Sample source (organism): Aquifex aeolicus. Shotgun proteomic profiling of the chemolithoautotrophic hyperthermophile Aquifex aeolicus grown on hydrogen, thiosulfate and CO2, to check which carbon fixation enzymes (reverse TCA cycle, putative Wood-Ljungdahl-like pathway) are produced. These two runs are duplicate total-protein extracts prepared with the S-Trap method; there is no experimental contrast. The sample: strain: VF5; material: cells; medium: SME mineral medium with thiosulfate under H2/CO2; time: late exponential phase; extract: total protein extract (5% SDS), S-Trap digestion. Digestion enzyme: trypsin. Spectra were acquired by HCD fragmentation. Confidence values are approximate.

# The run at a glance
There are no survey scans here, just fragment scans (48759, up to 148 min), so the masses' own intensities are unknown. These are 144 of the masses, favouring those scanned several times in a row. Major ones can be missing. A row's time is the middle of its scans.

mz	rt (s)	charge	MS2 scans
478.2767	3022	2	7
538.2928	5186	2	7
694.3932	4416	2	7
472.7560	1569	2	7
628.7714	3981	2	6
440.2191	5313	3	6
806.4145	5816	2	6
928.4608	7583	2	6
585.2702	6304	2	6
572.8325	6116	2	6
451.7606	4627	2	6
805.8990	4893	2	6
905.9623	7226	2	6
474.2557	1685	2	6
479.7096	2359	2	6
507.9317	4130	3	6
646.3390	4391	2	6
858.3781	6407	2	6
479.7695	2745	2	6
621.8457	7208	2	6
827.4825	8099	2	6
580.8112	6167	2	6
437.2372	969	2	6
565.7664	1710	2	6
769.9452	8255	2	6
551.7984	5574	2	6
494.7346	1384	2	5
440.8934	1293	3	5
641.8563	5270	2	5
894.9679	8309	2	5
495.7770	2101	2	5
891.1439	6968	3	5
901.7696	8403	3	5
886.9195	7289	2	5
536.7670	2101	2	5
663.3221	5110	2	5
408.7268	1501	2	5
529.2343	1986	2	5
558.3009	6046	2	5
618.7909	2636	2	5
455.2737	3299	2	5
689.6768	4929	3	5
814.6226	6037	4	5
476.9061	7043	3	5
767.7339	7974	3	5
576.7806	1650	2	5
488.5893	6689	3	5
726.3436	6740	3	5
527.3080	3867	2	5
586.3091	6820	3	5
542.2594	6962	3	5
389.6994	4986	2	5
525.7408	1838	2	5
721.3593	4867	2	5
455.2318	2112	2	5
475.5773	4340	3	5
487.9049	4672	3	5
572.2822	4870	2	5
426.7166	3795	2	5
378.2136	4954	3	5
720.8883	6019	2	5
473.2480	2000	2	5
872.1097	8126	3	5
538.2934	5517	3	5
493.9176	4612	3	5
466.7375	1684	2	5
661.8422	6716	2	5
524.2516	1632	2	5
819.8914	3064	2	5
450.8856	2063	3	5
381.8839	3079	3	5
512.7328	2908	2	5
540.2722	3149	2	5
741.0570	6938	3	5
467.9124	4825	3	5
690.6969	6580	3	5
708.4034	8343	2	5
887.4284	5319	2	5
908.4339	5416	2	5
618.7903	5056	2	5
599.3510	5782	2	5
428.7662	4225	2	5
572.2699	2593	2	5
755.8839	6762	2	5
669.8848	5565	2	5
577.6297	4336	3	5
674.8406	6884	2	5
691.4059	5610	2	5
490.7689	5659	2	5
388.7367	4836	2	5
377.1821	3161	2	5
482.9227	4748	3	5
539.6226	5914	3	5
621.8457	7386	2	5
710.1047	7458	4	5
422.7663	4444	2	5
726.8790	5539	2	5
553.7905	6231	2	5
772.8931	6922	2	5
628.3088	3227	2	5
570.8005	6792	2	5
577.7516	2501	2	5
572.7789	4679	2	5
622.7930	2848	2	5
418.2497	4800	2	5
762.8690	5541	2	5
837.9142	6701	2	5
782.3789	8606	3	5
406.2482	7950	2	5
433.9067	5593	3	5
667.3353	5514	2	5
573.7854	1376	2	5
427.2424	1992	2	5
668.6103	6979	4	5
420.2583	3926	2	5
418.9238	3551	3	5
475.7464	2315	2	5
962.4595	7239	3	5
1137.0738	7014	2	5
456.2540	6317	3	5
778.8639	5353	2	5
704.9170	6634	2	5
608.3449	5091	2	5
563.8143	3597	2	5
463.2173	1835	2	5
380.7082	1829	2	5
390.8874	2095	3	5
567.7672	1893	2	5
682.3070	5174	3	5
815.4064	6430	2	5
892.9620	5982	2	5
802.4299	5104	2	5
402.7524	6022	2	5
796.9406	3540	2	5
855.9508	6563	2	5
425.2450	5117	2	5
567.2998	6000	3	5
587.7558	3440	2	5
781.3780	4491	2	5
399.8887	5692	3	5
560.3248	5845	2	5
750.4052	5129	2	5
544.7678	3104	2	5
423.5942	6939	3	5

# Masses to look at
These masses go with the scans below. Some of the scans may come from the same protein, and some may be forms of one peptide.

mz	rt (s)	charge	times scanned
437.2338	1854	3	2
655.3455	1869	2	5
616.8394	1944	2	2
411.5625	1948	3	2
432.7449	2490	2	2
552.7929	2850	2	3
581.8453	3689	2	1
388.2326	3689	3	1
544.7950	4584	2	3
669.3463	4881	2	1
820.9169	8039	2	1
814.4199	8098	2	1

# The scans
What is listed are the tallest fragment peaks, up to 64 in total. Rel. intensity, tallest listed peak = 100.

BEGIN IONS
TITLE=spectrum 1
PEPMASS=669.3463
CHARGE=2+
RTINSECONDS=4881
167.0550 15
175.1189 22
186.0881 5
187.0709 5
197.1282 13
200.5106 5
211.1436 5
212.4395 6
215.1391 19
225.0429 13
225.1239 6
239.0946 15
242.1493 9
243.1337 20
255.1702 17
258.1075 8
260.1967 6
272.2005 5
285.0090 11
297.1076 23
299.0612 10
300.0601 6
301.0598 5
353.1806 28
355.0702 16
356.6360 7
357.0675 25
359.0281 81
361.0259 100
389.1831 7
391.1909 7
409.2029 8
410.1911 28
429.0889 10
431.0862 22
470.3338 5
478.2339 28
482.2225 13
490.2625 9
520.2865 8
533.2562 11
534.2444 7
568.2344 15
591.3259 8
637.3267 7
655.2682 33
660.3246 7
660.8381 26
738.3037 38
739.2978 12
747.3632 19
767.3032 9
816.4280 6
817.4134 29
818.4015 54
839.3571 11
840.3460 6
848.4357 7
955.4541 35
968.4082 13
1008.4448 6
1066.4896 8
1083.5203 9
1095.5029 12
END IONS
Peak identities:
y7: 818.4015
y8: 955.4541
y8²⁺: 478.2339
y1: 175.1189
y6: 747.3632
b2: 255.1702
y9-H2O²⁺: 533.2562
y4: 490.2625
y9: 1083.5203
b5: 591.3259
y9-NH3: 1066.4896
b4: 520.2865
y3: 391.1909
Peptide call: (fo)-ILQHAQEVSER, probability 0.80
Protein: ATP synthase subunit b (atpF, O67526), if the peptide is right

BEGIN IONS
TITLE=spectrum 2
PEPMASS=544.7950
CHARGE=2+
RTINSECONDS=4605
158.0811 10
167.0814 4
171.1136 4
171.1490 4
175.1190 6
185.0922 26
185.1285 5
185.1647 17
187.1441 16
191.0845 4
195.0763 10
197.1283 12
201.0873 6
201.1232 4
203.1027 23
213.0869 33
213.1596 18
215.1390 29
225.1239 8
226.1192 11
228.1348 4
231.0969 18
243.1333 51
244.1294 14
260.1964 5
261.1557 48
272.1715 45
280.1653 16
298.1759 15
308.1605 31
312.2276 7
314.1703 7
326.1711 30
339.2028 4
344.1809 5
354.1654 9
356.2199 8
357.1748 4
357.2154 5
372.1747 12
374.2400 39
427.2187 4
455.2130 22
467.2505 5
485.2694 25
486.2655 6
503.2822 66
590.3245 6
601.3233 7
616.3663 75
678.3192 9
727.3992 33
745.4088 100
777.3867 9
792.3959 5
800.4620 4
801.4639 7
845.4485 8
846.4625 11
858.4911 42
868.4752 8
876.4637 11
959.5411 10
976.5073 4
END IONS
Peak identities:
y6: 745.4088
y5: 616.3663
y4: 503.2822
internal-IE: 243.1333
y2: 261.1557
y7: 858.4911
y3: 374.2400
b2-H2O: 213.0869
y6-H2O: 727.3992
b3-H2O: 326.1711
internal-TI: 215.1390
y4-H2O: 485.2694
a2: 203.1027
b4-H2O: 455.2130
b2: 231.0969
internal-TI-CO: 187.1441
y2-NH3: 244.1294
internal-EIE: 372.1747
internal-TI-H2O: 197.1283
y8: 959.5411
internal-EIE-H2O: 354.1654
internal-IE-H2O: 225.1239
internal-IEI: 356.2199
y3-NH3: 357.2154
b3: 344.1809
internal-ELN: 357.1748
internal-LN: 228.1348
Peptide call: ETIEIELNK, probability 0.99
Protein: ATP synthase subunit b (atpF, O67526)

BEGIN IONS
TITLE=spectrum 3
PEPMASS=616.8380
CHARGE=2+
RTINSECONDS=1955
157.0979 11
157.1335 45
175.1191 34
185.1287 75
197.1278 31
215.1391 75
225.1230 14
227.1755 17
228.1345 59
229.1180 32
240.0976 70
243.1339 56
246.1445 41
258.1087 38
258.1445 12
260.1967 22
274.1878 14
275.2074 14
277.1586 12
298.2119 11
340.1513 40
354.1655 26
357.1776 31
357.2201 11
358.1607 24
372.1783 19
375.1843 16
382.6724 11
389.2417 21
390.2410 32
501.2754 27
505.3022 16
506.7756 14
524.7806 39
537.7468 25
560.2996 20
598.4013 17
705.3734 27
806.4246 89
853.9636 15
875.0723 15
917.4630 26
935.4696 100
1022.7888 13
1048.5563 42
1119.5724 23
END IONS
Peak identities:
y8: 935.4696
y7: 806.4246
b2: 185.1287
a2: 157.1335
y9: 1048.5563
y9²⁺: 524.7806
y6: 705.3734
y8-H2O: 917.4630
y10: 1119.5724
y10²⁺: 560.2996
y4: 505.3022
y2: 275.2074
b3: 298.2119
Peptide call: LAIETAETEKK, probability 0.99
Protein: ATP synthase subunit b (atpF, O67526)

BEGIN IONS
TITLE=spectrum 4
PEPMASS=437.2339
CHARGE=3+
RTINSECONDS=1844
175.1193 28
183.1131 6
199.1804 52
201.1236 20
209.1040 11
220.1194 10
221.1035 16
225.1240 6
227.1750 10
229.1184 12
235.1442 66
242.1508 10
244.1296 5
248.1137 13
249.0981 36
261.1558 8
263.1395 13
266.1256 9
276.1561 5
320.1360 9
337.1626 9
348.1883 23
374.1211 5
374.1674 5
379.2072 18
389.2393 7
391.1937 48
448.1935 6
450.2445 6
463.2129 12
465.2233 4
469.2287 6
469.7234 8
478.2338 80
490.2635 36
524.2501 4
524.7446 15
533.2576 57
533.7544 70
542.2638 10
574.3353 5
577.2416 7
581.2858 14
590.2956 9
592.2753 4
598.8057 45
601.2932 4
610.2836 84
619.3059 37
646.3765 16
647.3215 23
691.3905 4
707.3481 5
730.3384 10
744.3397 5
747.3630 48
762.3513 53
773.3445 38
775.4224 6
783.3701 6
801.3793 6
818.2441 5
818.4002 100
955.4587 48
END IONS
Peak identities:
y7: 818.4002
y8²⁺: 478.2338
y9-NH3²⁺: 533.7544
y9-H2O²⁺: 533.2576
a2: 199.1804
y6: 747.3630
y8: 955.4587
y3: 391.1937
y10²⁺: 598.8057
y5: 619.3059
y4: 490.2635
y1: 175.1193
internal-EV-CO: 201.1236
internal-LQH: 379.2072
internal-EV: 229.1184
internal-HA: 209.1040
y9²⁺: 542.2638
y6-NH3: 730.3384
b2: 227.1750
internal-LQ: 242.1508
y10-NH3²⁺: 590.2956
internal-QH: 266.1256
internal-QHA: 337.1626
y8-NH3²⁺: 469.7234
internal-LQHA: 450.2445
y7-NH3: 801.3793
y8-H2O²⁺: 469.2287
y3-NH3: 374.1674
y5-H2O: 601.2932
b6: 691.3905
internal-QHAQ: 465.2233
Peptide call: ILQHAQEVSER, probability 0.99
Protein: ATP synthase subunit b (atpF, O67526)
Likely interfering peptide: VYFDSNK (2+), giving y2 261.1558, b2 263.1395, y3 348.1883, y4 463.2129, y5 610.2836, y6 773.3445

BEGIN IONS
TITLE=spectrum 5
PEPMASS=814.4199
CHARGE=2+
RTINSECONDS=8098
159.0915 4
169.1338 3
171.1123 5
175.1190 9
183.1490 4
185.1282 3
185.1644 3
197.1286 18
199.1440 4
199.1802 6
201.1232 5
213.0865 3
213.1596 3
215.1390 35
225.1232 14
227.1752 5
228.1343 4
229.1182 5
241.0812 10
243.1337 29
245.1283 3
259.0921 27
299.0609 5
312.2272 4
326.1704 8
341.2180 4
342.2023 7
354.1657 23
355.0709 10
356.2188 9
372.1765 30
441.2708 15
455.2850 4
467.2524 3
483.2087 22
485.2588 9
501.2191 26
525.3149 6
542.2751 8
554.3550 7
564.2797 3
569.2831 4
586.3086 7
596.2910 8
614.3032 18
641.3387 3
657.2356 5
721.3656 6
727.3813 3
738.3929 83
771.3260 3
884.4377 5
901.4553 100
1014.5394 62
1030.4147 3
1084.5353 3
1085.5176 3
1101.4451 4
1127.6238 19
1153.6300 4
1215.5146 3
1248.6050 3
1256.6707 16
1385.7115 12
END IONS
Peak identities:
y7: 901.4553
y6: 738.3929
y8: 1014.5394
a2: 215.1390
b3: 372.1765
b2: 243.1337
internal-EE: 259.0921
b4: 501.2191
b3-H2O: 354.1657
b4-H2O: 483.2087
y9: 1127.6238
internal-PV: 197.1286
b5: 614.3032
y10: 1256.6707
b2-H2O: 225.1232
y11: 1385.7115
internal-EE-H2O: 241.0812
internal-IEEL: 485.2588
internal-ELI: 356.2188
y1: 175.1190
b5-H2O: 596.2910
y4: 542.2751
a5: 586.3086
y6-NH3: 721.3656
internal-LI-CO: 199.1802
y7-NH3: 884.4377
internal-LI: 227.1752
b6: 727.3813
internal-PV-CO: 169.1338
internal-PVGFY: 564.2797
y5: 641.3387
Peptide call: EIEELIYPVGFYR, probability 0.99
Protein: Endonuclease III (mutY1, O66636)

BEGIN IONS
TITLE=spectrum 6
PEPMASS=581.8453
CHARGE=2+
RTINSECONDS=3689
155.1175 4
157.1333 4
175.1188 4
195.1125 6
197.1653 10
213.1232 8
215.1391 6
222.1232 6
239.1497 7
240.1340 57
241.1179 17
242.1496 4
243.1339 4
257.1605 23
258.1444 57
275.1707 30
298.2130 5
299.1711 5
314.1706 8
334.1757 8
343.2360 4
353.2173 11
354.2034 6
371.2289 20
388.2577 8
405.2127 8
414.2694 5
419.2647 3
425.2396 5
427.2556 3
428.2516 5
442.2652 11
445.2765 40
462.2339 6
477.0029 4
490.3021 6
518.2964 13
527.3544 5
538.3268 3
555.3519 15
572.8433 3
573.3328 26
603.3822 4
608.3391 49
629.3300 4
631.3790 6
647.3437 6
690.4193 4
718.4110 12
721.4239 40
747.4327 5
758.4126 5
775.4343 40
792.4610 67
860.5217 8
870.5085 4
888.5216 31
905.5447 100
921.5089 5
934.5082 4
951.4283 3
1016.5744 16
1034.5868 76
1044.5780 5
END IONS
Peak identities:
y8: 905.5447
y9: 1034.5868
y7: 792.4610
b2: 258.1444
b2-H2O: 240.1340
y5: 608.3391
y6: 721.4239
b7: 775.4343
y4: 445.2765
b8: 888.5216
y2: 275.1707
p-NH3²⁺: 573.3328
y2-H2O: 257.1605
b3: 371.2289
b2-NH3: 241.1179
b9: 1016.5744
b5: 555.3519
b6: 718.4110
b3-H2O: 353.2173
b4: 442.2652
y3: 388.2577
internal-ALYG: 405.2127
a8: 860.5217
internal-ELA: 314.1706
internal-LYG: 334.1757
internal-YGIQ: 462.2339
internal-EL-CO: 215.1391
b3-NH3: 354.2034
b7-NH3: 758.4126
y4-NH3: 428.2516
a4: 414.2694
internal-GIQ: 299.1711
internal-LAL: 298.2130
b4-NH3: 425.2396
a5: 527.3544
internal-EL: 243.1339
a3: 343.2360
b8-H2O: 870.5085
a6: 690.4193
internal-IQ: 242.1496
b5-NH3: 538.3268
p-H2O²⁺: 572.8433
internal-ELAL: 427.2556
Peptide call: KELALYGIQK, probability 0.99
Protein: ATP synthase subunit b (atpF, O67526)

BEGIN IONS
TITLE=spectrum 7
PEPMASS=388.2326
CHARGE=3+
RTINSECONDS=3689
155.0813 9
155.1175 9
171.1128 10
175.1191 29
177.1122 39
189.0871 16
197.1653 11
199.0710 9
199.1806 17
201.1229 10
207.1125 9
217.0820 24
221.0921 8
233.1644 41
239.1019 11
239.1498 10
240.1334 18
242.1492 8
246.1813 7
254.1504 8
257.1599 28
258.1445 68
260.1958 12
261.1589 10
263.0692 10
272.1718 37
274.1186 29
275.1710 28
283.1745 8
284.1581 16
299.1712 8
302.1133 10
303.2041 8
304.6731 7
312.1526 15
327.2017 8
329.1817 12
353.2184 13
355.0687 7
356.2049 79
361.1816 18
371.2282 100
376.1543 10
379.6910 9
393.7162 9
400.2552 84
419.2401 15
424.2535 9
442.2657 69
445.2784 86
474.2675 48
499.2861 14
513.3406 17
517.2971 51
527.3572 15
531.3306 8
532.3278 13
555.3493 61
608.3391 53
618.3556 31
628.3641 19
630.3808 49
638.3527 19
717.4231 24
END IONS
The same neutral mass as scan 6, in a different charge state and at about the same time. Recurring here: scan 6's b2, b3, b4, b5, y2, y4 and y5.
Peak identities:
b3: 371.2282
y4: 445.2784
b4: 442.2657
b2: 258.1445
b5: 555.3493
y5: 608.3391
b3-H2O²⁺: 177.1122
y2: 275.1710
y2-H2O: 257.1599
b2-H2O: 240.1334
a5: 527.3572
b3-H2O: 353.2184
b4-H2O: 424.2535
internal-GIQ: 299.1712
y5²⁺: 304.6731
Peptide call: KELALYGIQK, probability 0.99
Protein: ATP synthase subunit b (atpF, O67526)

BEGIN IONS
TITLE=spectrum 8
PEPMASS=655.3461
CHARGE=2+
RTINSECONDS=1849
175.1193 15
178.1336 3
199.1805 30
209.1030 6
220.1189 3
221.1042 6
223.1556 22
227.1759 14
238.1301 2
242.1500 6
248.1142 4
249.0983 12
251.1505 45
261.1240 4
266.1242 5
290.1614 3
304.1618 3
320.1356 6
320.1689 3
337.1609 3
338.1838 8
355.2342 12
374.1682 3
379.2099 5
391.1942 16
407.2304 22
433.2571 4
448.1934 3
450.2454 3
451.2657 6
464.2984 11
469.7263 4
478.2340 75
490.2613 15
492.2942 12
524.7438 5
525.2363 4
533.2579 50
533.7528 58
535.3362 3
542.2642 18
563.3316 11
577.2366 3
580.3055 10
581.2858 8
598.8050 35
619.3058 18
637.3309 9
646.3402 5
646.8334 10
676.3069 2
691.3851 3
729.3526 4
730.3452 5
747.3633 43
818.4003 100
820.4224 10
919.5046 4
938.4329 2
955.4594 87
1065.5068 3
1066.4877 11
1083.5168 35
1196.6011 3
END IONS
The same neutral mass as scan 4, at another charge and at about the same time. Recurring here: that scan's y4, y5, y6, y7, y8, y8²⁺, y9²⁺ and y10²⁺.
Peak identities:
y7: 818.4003
y8: 955.4594
y8²⁺: 478.2340
y9-NH3²⁺: 533.7528
y9-H2O²⁺: 533.2579
y6: 747.3633
y10²⁺: 598.8050
y9: 1083.5168
a2: 199.1805
y5: 619.3058
y9²⁺: 542.2642
y3: 391.1942
y1: 175.1193
y4: 490.2613
b2: 227.1759
b4: 492.2942
b3: 355.2342
b5: 563.3316
a4: 464.2984
y9-NH3: 1066.4877
p-NH3²⁺: 646.8334
internal-LQ: 242.1500
internal-HA: 209.1030
p-H2O²⁺: 646.3402
internal-QH: 266.1242
internal-LQH: 379.2099
b8: 919.5046
y6-H2O: 729.3526
a5: 535.3362
internal-LQHA: 450.2454
internal-QHA: 337.1609
b6: 691.3851
y3-NH3: 374.1682
y2: 304.1618
y10: 1196.6011
y9-H2O: 1065.5068
internal-QH-CO: 238.1301
y8-NH3: 938.4329
Peptide call: ILQHAQEVSER, probability 0.99
Protein: ATP synthase subunit b (atpF, O67526)

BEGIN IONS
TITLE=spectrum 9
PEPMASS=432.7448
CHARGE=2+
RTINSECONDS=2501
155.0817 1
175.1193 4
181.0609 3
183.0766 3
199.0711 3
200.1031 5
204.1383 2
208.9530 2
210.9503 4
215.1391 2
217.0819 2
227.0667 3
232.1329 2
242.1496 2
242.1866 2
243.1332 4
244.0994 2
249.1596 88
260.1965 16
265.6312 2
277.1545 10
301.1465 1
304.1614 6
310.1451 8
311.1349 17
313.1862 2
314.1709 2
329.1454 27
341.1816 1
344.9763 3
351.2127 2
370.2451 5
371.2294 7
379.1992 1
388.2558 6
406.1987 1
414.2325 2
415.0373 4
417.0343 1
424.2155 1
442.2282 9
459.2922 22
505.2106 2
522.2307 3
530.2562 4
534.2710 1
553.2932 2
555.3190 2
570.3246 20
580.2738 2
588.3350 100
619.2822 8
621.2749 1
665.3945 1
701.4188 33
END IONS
Peak identities:
y5: 588.3350
a2: 249.1596
y6: 701.4188
internal-EAQ: 329.1454
y4: 459.2922
y5-H2O: 570.3246
internal-EAQ-H2O: 311.1349
y2: 260.1965
b2: 277.1545
internal-IEAQ: 442.2282
y3-NH3: 371.2294
y3: 388.2558
y3-H2O: 370.2451
internal-AQ: 200.1031
internal-IE: 243.1332
y2-H2O: 242.1866
internal-IE-CO: 215.1391
internal-AQL: 313.1862
y6²⁺: 351.2127
internal-QL: 242.1496
internal-IEA: 314.1709
b3: 406.1987
Peptide call: YIEAQLK, probability 0.99
Protein: ATP synthase subunit b (atpF, O67526)

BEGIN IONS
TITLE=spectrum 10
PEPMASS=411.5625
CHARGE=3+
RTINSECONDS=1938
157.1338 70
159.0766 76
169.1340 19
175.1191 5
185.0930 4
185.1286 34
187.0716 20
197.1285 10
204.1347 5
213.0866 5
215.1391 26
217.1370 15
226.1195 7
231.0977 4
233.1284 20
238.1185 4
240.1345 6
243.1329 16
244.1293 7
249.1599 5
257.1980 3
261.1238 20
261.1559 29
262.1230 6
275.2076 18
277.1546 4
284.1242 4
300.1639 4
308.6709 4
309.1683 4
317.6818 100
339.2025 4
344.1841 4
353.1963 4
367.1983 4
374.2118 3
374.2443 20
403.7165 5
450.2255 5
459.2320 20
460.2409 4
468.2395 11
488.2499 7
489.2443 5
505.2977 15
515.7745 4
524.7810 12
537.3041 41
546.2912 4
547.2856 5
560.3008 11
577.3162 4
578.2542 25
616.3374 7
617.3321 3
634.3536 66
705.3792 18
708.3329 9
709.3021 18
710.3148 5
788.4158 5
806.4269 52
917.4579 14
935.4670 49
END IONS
Same neutral mass as scan 3, in a different charge state and at about the same time. The peaks in common include scan 3's b2, y2, y4, y6, y7, y8, y9²⁺ and y10²⁺.
Peak identities:
a2: 157.1338
y7: 806.4269
y8: 935.4670
b2: 185.1286
y8-H2O²⁺: 459.2320
y2: 275.2076
y6: 705.3792
y4: 505.2977
y8-H2O: 917.4579
y9²⁺: 524.7810
y8²⁺: 468.2395
y10²⁺: 560.3008
y5-H2O: 616.3374
y7-H2O: 788.4158
y7²⁺: 403.7165
y9-H2O²⁺: 515.7745
y6-H2O²⁺: 344.1841
y5-H2O²⁺: 308.6709
y6²⁺: 353.1963
y2-H2O: 257.1980
Peptide call: LAIETAETEKK, probability 0.99
Protein: ATP synthase subunit b (atpF, O67526)

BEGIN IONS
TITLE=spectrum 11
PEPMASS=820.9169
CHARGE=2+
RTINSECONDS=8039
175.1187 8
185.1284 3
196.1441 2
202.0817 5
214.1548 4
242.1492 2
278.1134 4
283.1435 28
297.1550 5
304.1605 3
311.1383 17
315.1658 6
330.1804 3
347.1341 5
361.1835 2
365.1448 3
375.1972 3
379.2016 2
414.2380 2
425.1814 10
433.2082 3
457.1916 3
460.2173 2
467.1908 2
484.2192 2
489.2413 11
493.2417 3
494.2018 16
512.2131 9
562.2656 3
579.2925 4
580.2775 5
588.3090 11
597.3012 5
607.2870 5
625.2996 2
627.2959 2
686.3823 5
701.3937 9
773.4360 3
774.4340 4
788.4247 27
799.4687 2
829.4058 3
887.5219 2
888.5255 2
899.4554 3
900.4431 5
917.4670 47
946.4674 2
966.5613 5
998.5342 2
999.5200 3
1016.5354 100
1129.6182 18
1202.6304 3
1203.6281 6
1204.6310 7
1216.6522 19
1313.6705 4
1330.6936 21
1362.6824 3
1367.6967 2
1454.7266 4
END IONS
Peak identities:
y9: 1016.5354
y8: 917.4670
a2: 283.1435
y7: 788.4247
y12: 1330.6936
y11: 1216.6522
y10: 1129.6182
b2: 311.1383
b4-H2O: 494.2018
y5: 588.3090
y4: 489.2413
b3: 425.1814
b4: 512.2131
y6: 701.3937
y1: 175.1187
internal-NSI: 315.1658
internal-NS: 202.0817
y8-NH3: 900.4431
a5: 597.3012
b5-H2O: 607.2870
internal-YNS-H2O: 347.1341
internal-NSI-H2O: 297.1550
internal-YN: 278.1134
y12-NH3: 1313.6705
y8-H2O: 899.4554
y3: 375.1972
y2: 304.1605
internal-YNS: 365.1448
b5: 625.2996
a4: 484.2192
y9-H2O: 998.5342
Peptide call: FYNSIVESLVNAER, probability 0.99
Protein: ATP synthase subunit b (atpF, O67526)

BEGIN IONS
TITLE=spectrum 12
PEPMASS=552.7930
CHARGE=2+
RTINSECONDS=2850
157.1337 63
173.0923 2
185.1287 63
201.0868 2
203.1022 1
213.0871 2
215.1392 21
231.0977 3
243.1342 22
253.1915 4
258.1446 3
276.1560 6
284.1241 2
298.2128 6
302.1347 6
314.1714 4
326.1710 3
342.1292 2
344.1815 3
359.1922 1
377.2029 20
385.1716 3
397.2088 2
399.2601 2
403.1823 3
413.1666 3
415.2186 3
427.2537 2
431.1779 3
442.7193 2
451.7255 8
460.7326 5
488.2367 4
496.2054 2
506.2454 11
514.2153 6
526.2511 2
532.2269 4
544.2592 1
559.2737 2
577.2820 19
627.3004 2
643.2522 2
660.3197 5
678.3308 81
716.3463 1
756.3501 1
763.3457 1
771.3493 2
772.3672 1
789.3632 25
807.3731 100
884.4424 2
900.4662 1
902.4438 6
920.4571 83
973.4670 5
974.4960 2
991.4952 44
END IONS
Against scan 3, this peptide measures about 128.09 Da lighter. Shared peaks include that scan's b2 and b3. Moved by the same mass: scan 3's y4 to 377.2029 (y3 here), y6 to 577.2820 (y5 here), y7 to 678.3308 (y6 here), y8 to 807.3731 (y7 here), y9 to 920.4571 (y8 here).
Peak identities:
y7: 807.3731
y8: 920.4571
y6: 678.3308
a2: 157.1337
b2: 185.1287
y9: 991.4952
y7-H2O: 789.3632
internal-IE: 243.1342
internal-IE-CO: 215.1392
y3: 377.2029
y5: 577.2820
y4: 506.2454
y8-H2O²⁺: 451.7255
b3: 298.2128
y2: 276.1560
y8-H2O: 902.4438
internal-ETA: 302.1347
y8²⁺: 460.7326
y6-H2O: 660.3197
y4-H2O: 488.2367
internal-AIE: 314.1714
internal-IET: 344.1815
internal-AIET: 415.2186
internal-ETAE: 431.1779
y2-H2O: 258.1446
internal-TAET: 403.1823
internal-ET: 231.0977
internal-IET-H2O: 326.1710
internal-ETA-H2O: 284.1241
a4: 399.2601
b4: 427.2537
internal-ET-H2O: 213.0871
internal-AE: 201.0868
internal-TA: 173.0923
y5-H2O: 559.2737
internal-ET-CO: 203.1022
y3-H2O: 359.1922
Peptide call: LAIETAETEK, probability 0.99
Protein: ATP synthase subunit b (atpF, O67526)

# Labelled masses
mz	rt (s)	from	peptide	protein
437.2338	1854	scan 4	ILQHAQEVSER	atpF
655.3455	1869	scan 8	ILQHAQEVSER	atpF
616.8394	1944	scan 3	LAIETAETEKK	atpF
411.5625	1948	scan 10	LAIETAETEKK	atpF
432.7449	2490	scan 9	YIEAQLK	atpF
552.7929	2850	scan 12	LAIETAETEK	atpF
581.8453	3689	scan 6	KELALYGIQK	atpF
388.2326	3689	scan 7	KELALYGIQK	atpF
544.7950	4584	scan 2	ETIEIELNK	atpF
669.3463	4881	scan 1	(fo)-ILQHAQEVSER (uncertain)	atpF, if the peptide is right
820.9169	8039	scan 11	FYNSIVESLVNAER	atpF
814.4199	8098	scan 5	EIEELIYPVGFYR	mutY1

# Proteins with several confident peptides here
- Scans 2, 3, 4, 6, 7, 8, 9, 10, 11 and 12: 7 peptides of ATP synthase subunit b (atpF, O67526). These scans cover residues 58-71, 100-110, 112-122, 129-137, 140-149 and 171-177 of its 185 residues. Scan 1 may belong here too.